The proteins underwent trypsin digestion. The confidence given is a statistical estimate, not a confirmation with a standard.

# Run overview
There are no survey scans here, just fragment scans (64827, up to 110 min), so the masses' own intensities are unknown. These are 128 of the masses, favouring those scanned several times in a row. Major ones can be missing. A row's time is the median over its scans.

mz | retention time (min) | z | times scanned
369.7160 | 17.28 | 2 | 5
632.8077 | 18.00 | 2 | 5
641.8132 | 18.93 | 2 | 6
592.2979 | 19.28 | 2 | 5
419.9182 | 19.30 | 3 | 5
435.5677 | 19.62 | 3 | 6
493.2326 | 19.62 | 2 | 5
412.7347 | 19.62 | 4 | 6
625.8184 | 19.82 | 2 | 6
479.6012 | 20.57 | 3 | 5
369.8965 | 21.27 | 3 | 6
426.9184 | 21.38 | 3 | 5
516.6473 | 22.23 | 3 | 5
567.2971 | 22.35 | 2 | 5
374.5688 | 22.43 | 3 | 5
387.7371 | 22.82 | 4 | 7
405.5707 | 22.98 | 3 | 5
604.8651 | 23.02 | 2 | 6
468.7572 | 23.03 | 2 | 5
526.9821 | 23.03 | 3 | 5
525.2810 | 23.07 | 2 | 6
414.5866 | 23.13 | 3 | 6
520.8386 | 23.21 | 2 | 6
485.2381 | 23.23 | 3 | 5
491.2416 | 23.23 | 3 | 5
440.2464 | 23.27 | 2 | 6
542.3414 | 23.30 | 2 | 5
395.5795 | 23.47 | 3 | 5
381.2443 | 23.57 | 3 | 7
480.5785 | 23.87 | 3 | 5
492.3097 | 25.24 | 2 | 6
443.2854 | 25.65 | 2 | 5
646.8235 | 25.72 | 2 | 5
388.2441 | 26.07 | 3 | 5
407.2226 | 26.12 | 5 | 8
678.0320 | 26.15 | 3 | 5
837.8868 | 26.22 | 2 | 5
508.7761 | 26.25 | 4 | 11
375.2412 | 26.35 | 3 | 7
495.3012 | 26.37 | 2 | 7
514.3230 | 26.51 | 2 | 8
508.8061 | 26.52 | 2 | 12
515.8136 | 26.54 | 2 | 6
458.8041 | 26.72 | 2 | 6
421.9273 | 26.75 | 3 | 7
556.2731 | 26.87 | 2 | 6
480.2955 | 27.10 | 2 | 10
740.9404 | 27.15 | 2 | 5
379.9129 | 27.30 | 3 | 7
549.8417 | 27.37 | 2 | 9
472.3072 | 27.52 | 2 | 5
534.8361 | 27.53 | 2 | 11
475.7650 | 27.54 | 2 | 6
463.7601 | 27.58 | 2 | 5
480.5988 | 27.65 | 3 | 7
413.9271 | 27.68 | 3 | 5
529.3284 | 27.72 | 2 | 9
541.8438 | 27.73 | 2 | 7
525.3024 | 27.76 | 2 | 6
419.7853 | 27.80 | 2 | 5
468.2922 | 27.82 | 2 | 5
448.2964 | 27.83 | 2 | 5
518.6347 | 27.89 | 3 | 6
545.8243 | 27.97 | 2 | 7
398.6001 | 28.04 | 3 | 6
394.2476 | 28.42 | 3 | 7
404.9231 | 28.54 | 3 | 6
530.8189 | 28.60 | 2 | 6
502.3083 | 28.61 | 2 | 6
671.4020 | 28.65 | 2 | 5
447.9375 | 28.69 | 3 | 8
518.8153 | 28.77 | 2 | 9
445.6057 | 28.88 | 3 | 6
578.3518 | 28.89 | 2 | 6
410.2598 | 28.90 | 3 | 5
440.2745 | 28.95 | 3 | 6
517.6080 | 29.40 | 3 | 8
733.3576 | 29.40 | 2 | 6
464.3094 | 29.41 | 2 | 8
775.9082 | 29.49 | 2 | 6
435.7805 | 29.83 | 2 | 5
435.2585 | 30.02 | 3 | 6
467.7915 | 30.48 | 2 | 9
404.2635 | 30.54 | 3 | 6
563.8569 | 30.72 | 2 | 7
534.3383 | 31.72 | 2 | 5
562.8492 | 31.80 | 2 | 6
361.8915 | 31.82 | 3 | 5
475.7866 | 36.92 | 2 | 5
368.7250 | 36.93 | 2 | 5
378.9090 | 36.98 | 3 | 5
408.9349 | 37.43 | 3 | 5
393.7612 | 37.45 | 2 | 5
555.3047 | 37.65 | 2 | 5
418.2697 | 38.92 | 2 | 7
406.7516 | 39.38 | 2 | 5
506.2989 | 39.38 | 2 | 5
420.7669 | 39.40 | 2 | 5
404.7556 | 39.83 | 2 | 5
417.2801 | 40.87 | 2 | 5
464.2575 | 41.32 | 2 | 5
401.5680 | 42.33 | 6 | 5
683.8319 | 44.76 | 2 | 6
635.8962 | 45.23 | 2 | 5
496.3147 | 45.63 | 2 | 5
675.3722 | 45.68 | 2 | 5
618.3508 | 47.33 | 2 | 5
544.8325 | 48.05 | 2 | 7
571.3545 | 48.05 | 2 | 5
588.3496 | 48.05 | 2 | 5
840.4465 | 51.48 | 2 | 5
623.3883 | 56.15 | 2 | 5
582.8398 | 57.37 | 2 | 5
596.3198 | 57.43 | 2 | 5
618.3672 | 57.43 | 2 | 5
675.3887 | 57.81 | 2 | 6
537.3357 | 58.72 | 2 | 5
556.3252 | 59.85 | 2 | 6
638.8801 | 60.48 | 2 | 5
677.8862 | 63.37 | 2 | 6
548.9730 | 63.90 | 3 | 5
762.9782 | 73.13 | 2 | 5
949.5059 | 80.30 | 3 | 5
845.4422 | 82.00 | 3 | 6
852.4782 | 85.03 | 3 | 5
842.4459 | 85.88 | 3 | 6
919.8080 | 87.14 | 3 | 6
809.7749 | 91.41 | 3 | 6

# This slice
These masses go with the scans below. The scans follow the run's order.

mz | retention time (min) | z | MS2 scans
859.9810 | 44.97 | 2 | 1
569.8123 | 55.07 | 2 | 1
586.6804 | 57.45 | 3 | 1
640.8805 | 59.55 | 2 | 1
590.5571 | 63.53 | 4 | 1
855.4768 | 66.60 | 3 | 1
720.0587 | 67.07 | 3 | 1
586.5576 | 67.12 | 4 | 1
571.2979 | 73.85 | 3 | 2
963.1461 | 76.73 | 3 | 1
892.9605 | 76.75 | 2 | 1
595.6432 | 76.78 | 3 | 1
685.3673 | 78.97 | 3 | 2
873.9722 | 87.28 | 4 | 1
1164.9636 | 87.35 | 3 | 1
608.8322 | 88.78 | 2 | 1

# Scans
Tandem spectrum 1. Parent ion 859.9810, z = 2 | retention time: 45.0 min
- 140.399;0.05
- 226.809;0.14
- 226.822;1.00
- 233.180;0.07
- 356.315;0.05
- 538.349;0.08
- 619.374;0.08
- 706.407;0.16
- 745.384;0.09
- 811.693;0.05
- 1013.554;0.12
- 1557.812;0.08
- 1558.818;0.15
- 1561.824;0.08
Peak assignments:
b4	706.407
y7	1013.554
b3	619.374
y2	538.349
Peptide call: [+304.2071]-SVQSPSGYASK[+304.2071]
Certainty: 0.90

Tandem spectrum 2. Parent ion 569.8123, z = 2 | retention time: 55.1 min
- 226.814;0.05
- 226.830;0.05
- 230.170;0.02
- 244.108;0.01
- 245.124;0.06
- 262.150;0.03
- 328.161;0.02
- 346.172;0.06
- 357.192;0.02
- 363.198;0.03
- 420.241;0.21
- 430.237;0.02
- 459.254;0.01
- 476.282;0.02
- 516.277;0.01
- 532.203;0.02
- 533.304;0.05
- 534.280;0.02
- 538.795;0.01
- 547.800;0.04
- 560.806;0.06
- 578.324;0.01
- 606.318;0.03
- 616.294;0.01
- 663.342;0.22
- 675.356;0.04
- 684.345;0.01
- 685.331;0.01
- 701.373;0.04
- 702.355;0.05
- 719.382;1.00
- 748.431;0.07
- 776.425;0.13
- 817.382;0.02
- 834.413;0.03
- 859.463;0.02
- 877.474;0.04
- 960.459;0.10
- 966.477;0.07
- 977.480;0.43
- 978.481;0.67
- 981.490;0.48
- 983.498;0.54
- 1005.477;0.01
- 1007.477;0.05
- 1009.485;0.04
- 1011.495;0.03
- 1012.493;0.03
Peak assignments:
y6	719.382
b3	663.342
b1	420.241
b4	776.425
a4	748.431
y2-NH3	245.124
prec-H2O²⁺	560.806
y3-NH3	346.172
y5	533.304
y6-NH3	702.355
b5	877.474
y6-H2O	701.373
y2	262.150
b2	606.318
y3	363.198
y4	476.282
int. WGL	357.192
b5-H2O	859.463
int. WG	244.108
a2	578.324
y5-NH3	516.277
y4-NH3	459.254
Peptide call: [+304.2071]-DWGLTSR
Certainty: 0.99

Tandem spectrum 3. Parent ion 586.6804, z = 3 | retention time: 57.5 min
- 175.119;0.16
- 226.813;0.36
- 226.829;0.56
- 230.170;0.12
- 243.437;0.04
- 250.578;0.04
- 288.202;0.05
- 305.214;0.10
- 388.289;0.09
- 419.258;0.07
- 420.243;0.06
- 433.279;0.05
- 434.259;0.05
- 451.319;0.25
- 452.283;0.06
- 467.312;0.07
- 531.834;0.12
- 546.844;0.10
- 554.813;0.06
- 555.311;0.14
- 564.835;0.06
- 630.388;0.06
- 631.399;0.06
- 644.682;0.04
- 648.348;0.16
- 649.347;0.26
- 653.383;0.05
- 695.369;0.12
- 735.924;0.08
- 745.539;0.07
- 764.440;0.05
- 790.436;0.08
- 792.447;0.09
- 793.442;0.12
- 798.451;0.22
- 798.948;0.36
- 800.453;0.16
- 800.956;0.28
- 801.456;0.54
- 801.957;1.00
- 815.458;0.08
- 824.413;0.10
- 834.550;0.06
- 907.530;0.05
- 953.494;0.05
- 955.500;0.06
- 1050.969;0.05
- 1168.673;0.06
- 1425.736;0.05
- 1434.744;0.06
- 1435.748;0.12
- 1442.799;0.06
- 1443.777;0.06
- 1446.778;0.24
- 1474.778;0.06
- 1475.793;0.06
Peak assignments:
y1	175.119
y7²⁺	531.834
b3	695.369
intact tag	305.214
b4	824.413
y6²⁺	467.312
b1	452.283
y5	834.550
y2	288.202
Peptide call: [+304.2071]-FQDEVGGK[+304.2071]LR via the M+1 peak
Certainty: 0.75

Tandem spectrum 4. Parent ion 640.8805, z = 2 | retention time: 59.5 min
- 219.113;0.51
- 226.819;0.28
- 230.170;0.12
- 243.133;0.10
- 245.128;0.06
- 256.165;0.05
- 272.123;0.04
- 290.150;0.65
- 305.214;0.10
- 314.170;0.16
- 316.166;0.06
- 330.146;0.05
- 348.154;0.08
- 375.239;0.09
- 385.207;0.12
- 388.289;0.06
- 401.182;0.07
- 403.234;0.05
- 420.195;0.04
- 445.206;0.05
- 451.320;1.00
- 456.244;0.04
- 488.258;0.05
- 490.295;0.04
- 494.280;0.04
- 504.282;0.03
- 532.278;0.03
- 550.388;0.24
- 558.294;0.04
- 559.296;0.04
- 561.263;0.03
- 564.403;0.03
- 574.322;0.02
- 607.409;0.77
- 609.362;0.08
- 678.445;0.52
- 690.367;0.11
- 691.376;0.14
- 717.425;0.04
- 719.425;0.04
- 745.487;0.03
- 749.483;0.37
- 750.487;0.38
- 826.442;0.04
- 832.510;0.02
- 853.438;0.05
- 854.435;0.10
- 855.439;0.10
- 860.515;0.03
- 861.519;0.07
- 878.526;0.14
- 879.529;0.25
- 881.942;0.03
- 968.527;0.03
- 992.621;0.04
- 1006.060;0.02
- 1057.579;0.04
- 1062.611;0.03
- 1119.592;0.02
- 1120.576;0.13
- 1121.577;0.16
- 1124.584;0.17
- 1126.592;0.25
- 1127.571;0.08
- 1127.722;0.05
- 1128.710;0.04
Peak assignments:
y1	451.320
y3	607.409
b3	290.150
y4	678.445
b2	219.113
y5	749.483
y2	550.388
int. ALE	314.170
y6	878.526
int. AALE	385.207
intact tag	305.214
int. LE	243.133
a4	375.239
int. AAL	256.165
b4	403.234
int. EAA	272.123
a5	504.282
y6-H2O	860.515
b5	532.278
Peptide call: FAALEAAGVK[+304.2071]
Certainty: 0.99

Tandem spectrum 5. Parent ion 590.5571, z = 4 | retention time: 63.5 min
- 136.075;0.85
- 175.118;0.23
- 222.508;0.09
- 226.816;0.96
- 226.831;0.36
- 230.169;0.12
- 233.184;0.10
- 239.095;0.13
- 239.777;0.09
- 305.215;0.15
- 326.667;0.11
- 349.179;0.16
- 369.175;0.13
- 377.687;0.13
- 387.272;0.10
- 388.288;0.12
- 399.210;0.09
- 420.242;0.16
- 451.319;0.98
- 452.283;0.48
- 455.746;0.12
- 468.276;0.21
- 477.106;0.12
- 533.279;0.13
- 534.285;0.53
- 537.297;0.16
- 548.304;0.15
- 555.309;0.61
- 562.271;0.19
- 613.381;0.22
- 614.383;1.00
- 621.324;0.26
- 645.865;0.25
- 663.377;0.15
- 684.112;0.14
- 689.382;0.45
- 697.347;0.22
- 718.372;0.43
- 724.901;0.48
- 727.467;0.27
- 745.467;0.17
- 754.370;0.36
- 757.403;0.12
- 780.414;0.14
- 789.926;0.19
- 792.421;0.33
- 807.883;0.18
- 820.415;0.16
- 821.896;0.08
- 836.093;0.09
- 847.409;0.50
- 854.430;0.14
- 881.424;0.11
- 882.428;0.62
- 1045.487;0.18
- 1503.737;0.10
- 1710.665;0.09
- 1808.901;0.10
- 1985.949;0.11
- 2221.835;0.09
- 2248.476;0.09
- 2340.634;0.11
Peak assignments:
imm Y	136.075
b2	555.309
b4	847.409
b3	718.372
y10²⁺	621.324
y1	175.118
b1	468.276
b2-H2O	537.297
intact tag	305.215
y7²⁺	455.746
y3	387.272
Peptide call: [+304.2071]-YSYEASLM[+15.9949]ALHDRDVIR
Certainty: 0.99

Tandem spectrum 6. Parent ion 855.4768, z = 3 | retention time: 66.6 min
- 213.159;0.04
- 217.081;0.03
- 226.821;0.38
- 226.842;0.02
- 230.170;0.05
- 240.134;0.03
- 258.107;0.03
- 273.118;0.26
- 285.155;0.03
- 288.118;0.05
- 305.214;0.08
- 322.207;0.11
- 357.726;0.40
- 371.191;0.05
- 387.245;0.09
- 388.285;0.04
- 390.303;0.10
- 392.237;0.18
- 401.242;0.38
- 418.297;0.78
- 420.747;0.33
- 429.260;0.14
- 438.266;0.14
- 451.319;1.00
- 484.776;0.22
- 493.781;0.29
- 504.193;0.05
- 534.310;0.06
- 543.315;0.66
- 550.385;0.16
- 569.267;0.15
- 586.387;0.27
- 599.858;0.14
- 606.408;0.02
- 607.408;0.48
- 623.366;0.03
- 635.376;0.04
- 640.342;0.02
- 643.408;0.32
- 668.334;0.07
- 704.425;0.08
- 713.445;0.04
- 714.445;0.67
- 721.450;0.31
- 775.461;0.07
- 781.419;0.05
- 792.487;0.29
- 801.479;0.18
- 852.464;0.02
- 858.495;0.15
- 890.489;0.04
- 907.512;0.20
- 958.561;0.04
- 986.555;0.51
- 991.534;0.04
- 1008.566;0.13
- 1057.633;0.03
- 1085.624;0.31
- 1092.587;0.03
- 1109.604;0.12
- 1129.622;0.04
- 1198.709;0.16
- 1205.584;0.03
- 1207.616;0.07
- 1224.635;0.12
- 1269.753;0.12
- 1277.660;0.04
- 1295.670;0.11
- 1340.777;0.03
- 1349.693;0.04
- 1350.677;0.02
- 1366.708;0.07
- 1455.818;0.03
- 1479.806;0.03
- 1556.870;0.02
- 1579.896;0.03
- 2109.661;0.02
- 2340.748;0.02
Peak assignments:
y1	451.319
b1	418.297
b5	714.445
b8	986.555
y3	607.408
b4	643.408
y4	721.450
b9	1085.624
y5	792.487
b3	586.387
int. SGQ	273.118
y6	907.512
b6	801.479
y2	550.385
b10	1198.709
b7	858.495
y7	1008.566
y8	1109.604
y9	1224.635
b11	1269.753
y10	1295.670
a1	390.303
intact tag	305.214
y4-NH3	704.425
y9-NH3	1207.616
y5-NH3	775.461
y11	1366.708
int. ADT	288.118
int. LAAD	371.191
y13-NH3²⁺	781.419
int. VL	213.159
y10-H2O	1277.660
a8	958.561
y11-NH3	1349.693
y7-NH3	991.534
y6-NH3	890.489
int. DT	217.081
y12	1479.806
b12	1340.777
y8-NH3	1092.587
int. GQV	285.155
int. AAD	258.107
b13	1455.818
a9	1057.633
Peptide call: [+304.2071]-LPAGASGQVLAADTTDANGVK[+304.2071]
Certainty: 0.99

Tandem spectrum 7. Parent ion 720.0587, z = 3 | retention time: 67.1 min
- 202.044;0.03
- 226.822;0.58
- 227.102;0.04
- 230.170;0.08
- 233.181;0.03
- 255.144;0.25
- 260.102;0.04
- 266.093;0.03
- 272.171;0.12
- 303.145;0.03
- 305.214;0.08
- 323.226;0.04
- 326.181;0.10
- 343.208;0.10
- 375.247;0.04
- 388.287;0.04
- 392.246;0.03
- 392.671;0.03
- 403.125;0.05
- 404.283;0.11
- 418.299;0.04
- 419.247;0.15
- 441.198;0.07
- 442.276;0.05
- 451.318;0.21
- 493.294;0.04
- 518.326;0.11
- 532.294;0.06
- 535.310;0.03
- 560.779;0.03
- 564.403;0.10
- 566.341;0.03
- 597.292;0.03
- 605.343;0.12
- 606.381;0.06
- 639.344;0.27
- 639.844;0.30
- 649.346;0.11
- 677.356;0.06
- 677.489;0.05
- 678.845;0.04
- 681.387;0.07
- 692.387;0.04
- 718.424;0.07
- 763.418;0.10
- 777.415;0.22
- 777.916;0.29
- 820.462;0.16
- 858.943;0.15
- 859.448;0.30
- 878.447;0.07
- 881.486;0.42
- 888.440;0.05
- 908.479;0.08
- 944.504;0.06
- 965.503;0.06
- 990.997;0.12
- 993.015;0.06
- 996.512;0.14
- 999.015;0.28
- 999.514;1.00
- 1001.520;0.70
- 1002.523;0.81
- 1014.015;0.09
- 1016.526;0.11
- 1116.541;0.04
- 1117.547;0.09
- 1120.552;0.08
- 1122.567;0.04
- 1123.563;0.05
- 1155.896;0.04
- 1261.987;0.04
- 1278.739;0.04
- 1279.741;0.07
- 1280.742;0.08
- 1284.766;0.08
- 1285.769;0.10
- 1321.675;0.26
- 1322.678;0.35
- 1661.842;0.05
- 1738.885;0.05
Peak assignments:
y7	881.486
y11+i	1322.678
b8²⁺+i	639.844
b11²⁺+i	859.448
b10²⁺+i	777.916
b8²⁺	639.344
y11	1321.675
y2-NH3	255.144
b10²⁺	777.415
b4-NH3	820.462
b4²⁺	419.247
b11²⁺	858.943
y8	996.512
y2	272.171
y5	605.343
b2	518.326
b1	404.283
y3	343.208
y3-NH3	326.181
b12²⁺	908.479
intact tag	305.214
y6	718.424
b3	681.387
int. PEVD	441.198
b6²⁺	532.294
y4	442.276
Peptide call: [+304.2071]-VNYRPEVDYIYVAPR
Certainty: 0.99

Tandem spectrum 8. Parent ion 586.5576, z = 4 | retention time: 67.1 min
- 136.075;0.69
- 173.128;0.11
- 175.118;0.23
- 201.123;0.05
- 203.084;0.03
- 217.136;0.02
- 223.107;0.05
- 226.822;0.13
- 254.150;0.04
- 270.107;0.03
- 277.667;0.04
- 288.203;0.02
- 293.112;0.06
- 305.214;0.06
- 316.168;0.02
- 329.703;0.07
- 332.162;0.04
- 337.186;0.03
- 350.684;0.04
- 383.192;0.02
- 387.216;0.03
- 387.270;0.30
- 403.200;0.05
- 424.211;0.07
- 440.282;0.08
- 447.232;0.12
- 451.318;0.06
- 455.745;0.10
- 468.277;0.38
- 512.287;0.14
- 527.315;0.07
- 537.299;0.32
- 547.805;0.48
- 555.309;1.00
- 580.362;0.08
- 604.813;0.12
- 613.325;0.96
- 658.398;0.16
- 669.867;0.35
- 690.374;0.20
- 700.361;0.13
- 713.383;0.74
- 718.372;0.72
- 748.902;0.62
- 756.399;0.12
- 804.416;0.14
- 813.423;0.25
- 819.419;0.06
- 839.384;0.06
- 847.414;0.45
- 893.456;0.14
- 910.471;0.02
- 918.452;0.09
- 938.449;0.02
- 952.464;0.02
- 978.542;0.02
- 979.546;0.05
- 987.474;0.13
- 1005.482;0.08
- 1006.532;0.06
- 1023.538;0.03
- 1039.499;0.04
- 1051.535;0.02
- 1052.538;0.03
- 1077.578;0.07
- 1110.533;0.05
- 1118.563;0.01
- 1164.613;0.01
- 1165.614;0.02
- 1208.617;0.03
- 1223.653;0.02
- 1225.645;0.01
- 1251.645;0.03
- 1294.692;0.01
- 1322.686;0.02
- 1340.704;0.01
Relative to scan 5, this peptide measures about 16.00 Da lighter. The peaks in common include that scan's b1, b2, b3, b4, y1, y3 and y7²⁺. Moved by the same mass, divided by the ion's charge: scan 5's y10²⁺ to 613.325.
Peak assignments:
b2	555.309
y10²⁺	613.325
y12²⁺	713.383
b3	718.372
imm Y	136.075
y13²⁺	748.902
y9²⁺	547.805
b4	847.414
b1	468.277
y11²⁺	669.867
b2-H2O	537.299
y3	387.270
y14²⁺	813.423
y1	175.118
a3	690.374
y5	658.398
y14-H2O²⁺	804.416
y8²⁺	512.287
y7-NH3	893.456
b3-H2O	700.361
b6-H2O	987.474
y10-NH3²⁺	604.813
y6-NH3	756.399
y7-NH3²⁺	447.232
int. SL-CO	173.128
y7²⁺	455.745
b5	918.452
a1	440.282
b6	1005.482
a2	527.315
y5²⁺	329.703
y9-NH3	1077.578
a4	819.419
int. YE	293.112
y8-NH3	1006.532
intact tag	305.214
int. SL	201.123
int. ASLM	403.200
int. SLM	332.162
y6²⁺	387.216
y10-NH3	1208.617
int. MA	203.084
y2	288.203
int. LMA	316.168
b7	1118.563
y10	1225.645
Peptide call: [+304.2071]-YSYEASLMALHDRDVIR
Certainty: 0.99

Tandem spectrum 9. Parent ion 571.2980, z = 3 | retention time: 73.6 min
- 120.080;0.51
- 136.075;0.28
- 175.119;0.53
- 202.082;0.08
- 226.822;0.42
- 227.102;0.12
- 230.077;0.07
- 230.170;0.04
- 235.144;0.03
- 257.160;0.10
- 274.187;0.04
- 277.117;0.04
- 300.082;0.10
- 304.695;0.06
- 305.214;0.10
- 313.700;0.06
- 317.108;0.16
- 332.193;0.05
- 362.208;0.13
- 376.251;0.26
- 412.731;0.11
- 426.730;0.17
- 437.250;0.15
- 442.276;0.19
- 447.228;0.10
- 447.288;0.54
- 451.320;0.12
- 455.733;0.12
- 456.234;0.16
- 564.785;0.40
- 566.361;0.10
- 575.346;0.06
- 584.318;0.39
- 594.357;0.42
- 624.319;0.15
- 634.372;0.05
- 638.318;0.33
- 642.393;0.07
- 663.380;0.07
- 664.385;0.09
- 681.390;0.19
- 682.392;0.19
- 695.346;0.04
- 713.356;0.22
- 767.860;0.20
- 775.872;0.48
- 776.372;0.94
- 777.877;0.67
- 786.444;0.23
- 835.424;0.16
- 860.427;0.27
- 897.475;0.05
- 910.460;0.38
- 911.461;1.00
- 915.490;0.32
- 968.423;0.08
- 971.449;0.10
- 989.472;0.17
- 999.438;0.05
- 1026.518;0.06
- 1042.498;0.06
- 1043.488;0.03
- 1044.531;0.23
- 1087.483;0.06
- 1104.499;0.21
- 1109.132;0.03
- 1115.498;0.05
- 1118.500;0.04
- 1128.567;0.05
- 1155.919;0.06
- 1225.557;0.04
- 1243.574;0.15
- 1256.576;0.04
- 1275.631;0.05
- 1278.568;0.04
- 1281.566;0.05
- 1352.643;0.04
Peak assignments:
y1	175.119
imm F	120.080
b6²⁺	564.785
y4	584.318
b7²⁺	638.318
imm Y	136.075
y6	860.427
y5	713.356
y8	1104.499
y7	989.472
b4²⁺	426.730
b4-NH3	835.424
y9-NH3	1243.574
y3	437.250
b3²⁺	362.208
y2-NH3	257.160
intact tag	305.214
b2²⁺	304.695
b6	1128.567
b7	1275.631
y5-H2O	695.346
y2	274.187
Peptide call: [+304.2071]-FRDEFEFYVR
Certainty: 0.99

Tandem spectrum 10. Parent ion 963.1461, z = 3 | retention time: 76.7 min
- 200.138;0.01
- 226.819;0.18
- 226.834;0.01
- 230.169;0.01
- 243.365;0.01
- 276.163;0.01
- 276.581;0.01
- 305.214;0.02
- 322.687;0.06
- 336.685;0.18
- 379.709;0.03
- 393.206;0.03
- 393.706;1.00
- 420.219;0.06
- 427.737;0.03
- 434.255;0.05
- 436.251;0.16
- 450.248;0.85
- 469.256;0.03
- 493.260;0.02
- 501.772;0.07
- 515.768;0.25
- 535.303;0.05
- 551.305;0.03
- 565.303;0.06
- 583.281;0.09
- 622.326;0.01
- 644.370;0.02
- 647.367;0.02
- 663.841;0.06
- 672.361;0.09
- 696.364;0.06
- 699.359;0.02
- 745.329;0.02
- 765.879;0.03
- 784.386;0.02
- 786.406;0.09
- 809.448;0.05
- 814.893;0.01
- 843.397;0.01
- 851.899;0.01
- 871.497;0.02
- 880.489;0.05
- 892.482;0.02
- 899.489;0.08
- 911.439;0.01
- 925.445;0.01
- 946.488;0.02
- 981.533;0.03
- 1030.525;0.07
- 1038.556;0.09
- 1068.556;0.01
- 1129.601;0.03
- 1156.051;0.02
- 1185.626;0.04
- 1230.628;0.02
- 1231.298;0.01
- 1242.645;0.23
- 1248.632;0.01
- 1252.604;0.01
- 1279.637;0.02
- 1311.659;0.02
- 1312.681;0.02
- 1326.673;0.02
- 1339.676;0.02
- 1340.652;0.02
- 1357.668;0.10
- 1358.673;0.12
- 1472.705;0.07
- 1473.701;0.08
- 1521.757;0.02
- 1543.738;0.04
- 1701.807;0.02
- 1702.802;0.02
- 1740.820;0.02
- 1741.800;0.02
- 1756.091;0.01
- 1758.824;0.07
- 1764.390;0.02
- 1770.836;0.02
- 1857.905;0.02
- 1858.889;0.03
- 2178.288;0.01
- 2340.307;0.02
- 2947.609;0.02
Peak assignments:
b4²⁺	393.706
b5²⁺	450.248
b6²⁺	515.768
y12	1242.645
b3²⁺	336.685
y13+i	1358.673
y13	1357.668
y10	1038.556
y5	583.281
b3	672.361
b4	786.406
y14+i	1473.701
b5	899.489
y18	1758.824
y14	1472.705
b6	1030.525
y4	420.219
b10-H2O²⁺	663.841
y6	696.364
b7²⁺	565.303
y8	880.489
b2	535.303
y7	809.448
b1	434.255
y11	1185.626
y15	1543.738
b12²⁺	765.879
b7	1129.601
y9	981.533
b14	1702.802
y13-NH3	1340.652
b11-H2O²⁺	699.359
intact tag	305.214
a3	644.370
y18-H2O	1740.820
y18-NH3	1741.800
a5	871.497
y17	1701.807
y19	1857.905
y13-H2O	1339.676
b10-H2O	1326.673
b9²⁺	622.326
b15²⁺	925.445
b14-NH3²⁺	843.397
b14²⁺	851.899
y2	276.163
Peptide call: [+304.2071]-ETHNLMVGGTADN[+0.9840]GFGTALLYSGTR
Certainty: 0.99

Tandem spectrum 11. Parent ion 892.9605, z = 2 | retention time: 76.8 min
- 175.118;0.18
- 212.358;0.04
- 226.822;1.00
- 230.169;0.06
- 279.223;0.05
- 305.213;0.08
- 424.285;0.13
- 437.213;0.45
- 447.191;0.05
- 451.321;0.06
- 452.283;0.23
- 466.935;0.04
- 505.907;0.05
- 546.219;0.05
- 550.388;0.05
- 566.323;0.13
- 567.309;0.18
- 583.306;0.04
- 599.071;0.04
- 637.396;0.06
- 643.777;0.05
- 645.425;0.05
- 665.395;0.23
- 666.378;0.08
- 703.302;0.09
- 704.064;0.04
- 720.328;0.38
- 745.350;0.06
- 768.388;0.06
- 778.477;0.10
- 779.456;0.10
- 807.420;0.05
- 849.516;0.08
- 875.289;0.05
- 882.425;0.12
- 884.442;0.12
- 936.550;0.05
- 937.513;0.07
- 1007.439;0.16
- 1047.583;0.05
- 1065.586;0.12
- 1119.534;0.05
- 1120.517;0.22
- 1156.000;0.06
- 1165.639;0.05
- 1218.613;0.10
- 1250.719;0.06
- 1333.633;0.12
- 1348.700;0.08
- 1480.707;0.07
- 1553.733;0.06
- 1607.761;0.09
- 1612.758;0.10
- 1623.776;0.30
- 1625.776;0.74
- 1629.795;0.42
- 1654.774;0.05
Peak assignments:
y3	437.213
y6	720.328
b1	452.283
b3	665.395
y10	1120.517
y1	175.118
y9	1007.439
b2	566.323
a1	424.285
y12	1333.633
b7	1065.586
prec-NH3²⁺	884.442
b4	778.477
y6-NH3	703.302
b10	1348.700
intact tag	305.213
b5	849.516
a3	637.396
int. PADFD	546.219
b7-H2O	1047.583
b6	936.550
Peptide call: [+304.2071]-FNVLASQ[+0.9840]PADFDR
Certainty: 0.99

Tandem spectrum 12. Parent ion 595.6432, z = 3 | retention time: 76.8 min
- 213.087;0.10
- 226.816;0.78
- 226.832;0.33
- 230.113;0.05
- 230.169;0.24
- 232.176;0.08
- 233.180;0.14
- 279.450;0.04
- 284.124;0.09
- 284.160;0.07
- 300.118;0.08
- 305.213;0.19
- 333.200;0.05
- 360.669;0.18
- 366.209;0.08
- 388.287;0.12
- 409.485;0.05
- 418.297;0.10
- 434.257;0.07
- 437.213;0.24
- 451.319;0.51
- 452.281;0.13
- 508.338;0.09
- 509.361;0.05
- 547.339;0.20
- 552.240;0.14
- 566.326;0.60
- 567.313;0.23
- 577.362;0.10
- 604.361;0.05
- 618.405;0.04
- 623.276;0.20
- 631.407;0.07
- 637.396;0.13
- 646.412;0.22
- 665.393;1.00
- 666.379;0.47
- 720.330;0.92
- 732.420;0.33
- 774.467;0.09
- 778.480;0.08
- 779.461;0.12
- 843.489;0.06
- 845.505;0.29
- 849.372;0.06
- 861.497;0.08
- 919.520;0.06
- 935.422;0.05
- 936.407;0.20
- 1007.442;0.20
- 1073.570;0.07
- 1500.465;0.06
The same neutral mass as scan 11, in a different charge state and at about the same time. The peaks in common include scan 11's b1, b2, b3, b4, y3, y6 and y9.
Peak assignments:
b3	665.393
y6	720.330
b2	566.326
y3	437.213
y9	1007.442
y5	623.276
y8	936.407
intact tag	305.213
y6²⁺	360.669
y4	552.240
b1	452.281
a3	637.396
int. PAD	284.124
b4	778.480
b6-NH3	919.520
y7	849.372
Peptide call: [+304.2071]-FNVLASQ[+0.9840]PADFDR
Certainty: 0.99

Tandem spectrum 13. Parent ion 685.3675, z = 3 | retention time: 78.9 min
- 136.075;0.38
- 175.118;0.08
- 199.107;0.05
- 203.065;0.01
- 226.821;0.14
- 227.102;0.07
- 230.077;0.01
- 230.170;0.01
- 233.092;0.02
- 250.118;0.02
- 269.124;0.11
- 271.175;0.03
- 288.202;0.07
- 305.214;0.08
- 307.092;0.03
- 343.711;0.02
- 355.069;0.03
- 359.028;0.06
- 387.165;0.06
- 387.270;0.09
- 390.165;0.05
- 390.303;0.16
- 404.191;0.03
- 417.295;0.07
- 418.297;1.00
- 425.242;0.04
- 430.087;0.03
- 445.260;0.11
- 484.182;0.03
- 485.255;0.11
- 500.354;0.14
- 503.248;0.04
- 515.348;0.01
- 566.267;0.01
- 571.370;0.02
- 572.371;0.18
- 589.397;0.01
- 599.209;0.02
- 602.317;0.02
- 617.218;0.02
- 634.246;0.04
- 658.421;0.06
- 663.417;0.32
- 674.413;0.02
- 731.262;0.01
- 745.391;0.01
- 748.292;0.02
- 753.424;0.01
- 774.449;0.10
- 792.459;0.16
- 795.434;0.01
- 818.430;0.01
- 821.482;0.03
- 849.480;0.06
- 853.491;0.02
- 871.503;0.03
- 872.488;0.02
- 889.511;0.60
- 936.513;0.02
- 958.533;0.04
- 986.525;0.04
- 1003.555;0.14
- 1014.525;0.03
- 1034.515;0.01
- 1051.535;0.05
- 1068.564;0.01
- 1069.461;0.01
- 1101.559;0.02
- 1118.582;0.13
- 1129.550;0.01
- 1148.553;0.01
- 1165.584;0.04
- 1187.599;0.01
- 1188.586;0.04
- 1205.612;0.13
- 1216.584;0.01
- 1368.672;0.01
Peak assignments:
b1	418.297
y7	889.511
imm Y	136.075
y5	663.417
b3	572.371
y6	792.459
a1	390.303
y8	1003.555
y4	500.354
y9	1118.582
y10	1205.612
y7²⁺	445.260
int. PGN	269.124
y6-H2O	774.449
y3	387.270
y1	175.118
intact tag	305.214
y2	288.202
int. PE	227.102
b5	849.480
int. PEY	390.165
b7	1051.535
int. PE-CO	199.107
int. PEYL	503.248
y10-NH3	1188.586
b8	1165.584
int. PGNYSD	634.246
y8-NH3	986.525
a5	821.482
y7-H2O	871.503
y2-NH3	271.175
y7-NH3	872.488
y9-NH3	1101.559
int. PEYLV	602.317
b6	936.513
y11	1368.672
b7-NH3	1034.515
b8-NH3	1148.553
int. DN	230.077
y10-H2O	1187.599
int. SD	203.065
b2	515.348
Peptide call: [+304.2071]-LPGNYSDNPEYLVLR
Certainty: 0.99

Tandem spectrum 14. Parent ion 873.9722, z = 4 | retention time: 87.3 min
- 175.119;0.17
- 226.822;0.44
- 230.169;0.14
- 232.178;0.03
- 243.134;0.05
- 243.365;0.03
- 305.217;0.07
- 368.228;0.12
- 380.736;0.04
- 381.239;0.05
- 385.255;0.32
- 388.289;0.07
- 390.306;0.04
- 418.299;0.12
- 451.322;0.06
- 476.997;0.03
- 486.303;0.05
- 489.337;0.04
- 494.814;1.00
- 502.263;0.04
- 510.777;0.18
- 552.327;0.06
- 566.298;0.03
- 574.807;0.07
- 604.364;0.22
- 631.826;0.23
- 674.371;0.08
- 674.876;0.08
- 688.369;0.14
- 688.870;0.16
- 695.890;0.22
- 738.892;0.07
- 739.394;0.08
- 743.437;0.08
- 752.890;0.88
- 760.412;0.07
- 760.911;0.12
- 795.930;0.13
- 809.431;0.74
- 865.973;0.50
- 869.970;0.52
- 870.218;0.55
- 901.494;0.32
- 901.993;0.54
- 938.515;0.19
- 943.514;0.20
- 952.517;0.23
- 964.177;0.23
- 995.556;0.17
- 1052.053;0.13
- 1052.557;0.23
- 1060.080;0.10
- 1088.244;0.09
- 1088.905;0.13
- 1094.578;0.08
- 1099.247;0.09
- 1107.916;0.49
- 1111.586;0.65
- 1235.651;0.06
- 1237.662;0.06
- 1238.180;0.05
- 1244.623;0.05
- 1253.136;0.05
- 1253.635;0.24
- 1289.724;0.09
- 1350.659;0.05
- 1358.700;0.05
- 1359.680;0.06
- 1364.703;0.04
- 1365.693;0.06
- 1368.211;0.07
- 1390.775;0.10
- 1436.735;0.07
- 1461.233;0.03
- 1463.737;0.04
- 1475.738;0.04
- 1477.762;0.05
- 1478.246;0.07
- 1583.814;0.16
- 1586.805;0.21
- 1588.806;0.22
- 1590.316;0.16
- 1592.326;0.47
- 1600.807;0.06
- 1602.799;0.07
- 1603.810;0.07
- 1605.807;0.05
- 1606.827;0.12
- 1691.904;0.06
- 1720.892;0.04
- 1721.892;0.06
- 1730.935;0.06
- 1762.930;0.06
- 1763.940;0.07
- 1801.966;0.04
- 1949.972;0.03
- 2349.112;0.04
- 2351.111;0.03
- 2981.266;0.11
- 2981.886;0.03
Peak assignments:
y6²⁺	494.814
b10²⁺	752.890
b11²⁺	809.431
b13²⁺+i	901.993
b12²⁺	865.973
b13²⁺	901.494
y3	385.255
b16²⁺+i	1052.557
b8²⁺	631.826
y9²⁺	695.890
b3	604.364
y14²⁺	938.515
b6²⁺	510.777
y1	175.119
b9²⁺+i	688.870
b9²⁺	688.369
y11²⁺	795.930
b16²⁺	1052.053
b1	418.299
y3-NH3	368.228
y10²⁺+i	760.911
y9	1390.775
y8	1289.724
b4-NH3	743.437
intact tag	305.217
y10²⁺	760.412
y22-NH3²⁺	1436.735
y13+i	1763.940
b7²⁺	574.807
y12	1691.904
b12	1730.935
y13	1762.930
y7²⁺	552.327
b19²⁺	1253.136
y6-NH3²⁺	486.303
int. LE	243.134
b9-NH3	1358.700
a1	390.306
b2	489.337
b13	1801.966
b4²⁺	380.736
b6-NH3²⁺	502.263
b7-NH3²⁺	566.298
Peptide call: [+304.2071]-IADRMEQNLELLATAETWDNGK[+304.2071]PIR
Certainty: 0.99

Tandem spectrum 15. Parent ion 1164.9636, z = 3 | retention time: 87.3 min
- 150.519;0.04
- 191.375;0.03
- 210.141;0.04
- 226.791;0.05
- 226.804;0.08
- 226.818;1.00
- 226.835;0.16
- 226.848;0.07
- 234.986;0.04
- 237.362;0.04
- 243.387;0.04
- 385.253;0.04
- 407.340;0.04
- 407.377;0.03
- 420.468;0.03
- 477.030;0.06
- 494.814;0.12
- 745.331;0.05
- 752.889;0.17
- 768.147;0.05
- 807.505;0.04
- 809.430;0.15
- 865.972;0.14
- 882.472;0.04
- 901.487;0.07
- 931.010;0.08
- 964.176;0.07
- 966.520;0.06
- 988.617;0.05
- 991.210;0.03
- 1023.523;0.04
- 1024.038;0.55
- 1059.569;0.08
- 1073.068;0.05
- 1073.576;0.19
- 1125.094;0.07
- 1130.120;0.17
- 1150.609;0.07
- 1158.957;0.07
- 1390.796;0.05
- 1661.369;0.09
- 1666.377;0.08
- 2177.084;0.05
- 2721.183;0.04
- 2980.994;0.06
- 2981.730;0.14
Same neutral mass as scan 14, in a different charge state and at about the same time. Recurring here: scan 14's b10²⁺, b11²⁺, b12²⁺, b13²⁺, y3 and y6²⁺.
Peak assignments:
b10²⁺	752.889
b11²⁺	809.430
b12²⁺	865.972
y6²⁺	494.814
y16²⁺	1059.569
b13²⁺	901.487
prec-H2O³⁺	1158.957
y6	988.617
y3	385.253
Peptide call: [+304.2071]-IADRMEQNLELLATAETWDNGK[+304.2071]PIR
Certainty: 0.90

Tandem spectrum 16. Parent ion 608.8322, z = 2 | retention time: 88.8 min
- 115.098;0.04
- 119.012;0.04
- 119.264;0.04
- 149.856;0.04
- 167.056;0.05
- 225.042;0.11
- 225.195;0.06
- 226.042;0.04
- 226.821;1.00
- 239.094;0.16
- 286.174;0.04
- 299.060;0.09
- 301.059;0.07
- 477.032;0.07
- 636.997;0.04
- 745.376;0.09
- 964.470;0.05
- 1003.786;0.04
Peak assignments: nothing assigned
Peptide call: not identified

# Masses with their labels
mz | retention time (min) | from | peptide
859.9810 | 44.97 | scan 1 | [+304.2071]-SVQSPSGYASK[+304.2071]
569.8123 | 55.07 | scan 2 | [+304.2071]-DWGLTSR
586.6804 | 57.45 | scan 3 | [+304.2071]-FQDEVGGK[+304.2071]LR via the M+1 peak (uncertain)
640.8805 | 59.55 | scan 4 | FAALEAAGVK[+304.2071]
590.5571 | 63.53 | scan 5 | [+304.2071]-YSYEASLM[+15.9949]ALHDRDVIR
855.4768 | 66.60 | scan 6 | [+304.2071]-LPAGASGQVLAADTTDANGVK[+304.2071]
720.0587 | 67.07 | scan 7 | [+304.2071]-VNYRPEVDYIYVAPR
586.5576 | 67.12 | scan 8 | [+304.2071]-YSYEASLMALHDRDVIR
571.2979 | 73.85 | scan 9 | [+304.2071]-FRDEFEFYVR
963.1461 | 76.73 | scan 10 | [+304.2071]-ETHNLMVGGTADN[+0.9840]GFGTALLYSGTR
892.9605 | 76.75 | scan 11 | [+304.2071]-FNVLASQ[+0.9840]PADFDR
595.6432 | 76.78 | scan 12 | [+304.2071]-FNVLASQ[+0.9840]PADFDR
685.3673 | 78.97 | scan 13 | [+304.2071]-LPGNYSDNPEYLVLR
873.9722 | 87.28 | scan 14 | [+304.2071]-IADRMEQNLELLATAETWDNGK[+304.2071]PIR
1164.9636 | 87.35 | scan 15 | [+304.2071]-IADRMEQNLELLATAETWDNGK[+304.2071]PIR
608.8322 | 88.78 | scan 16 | unlabelled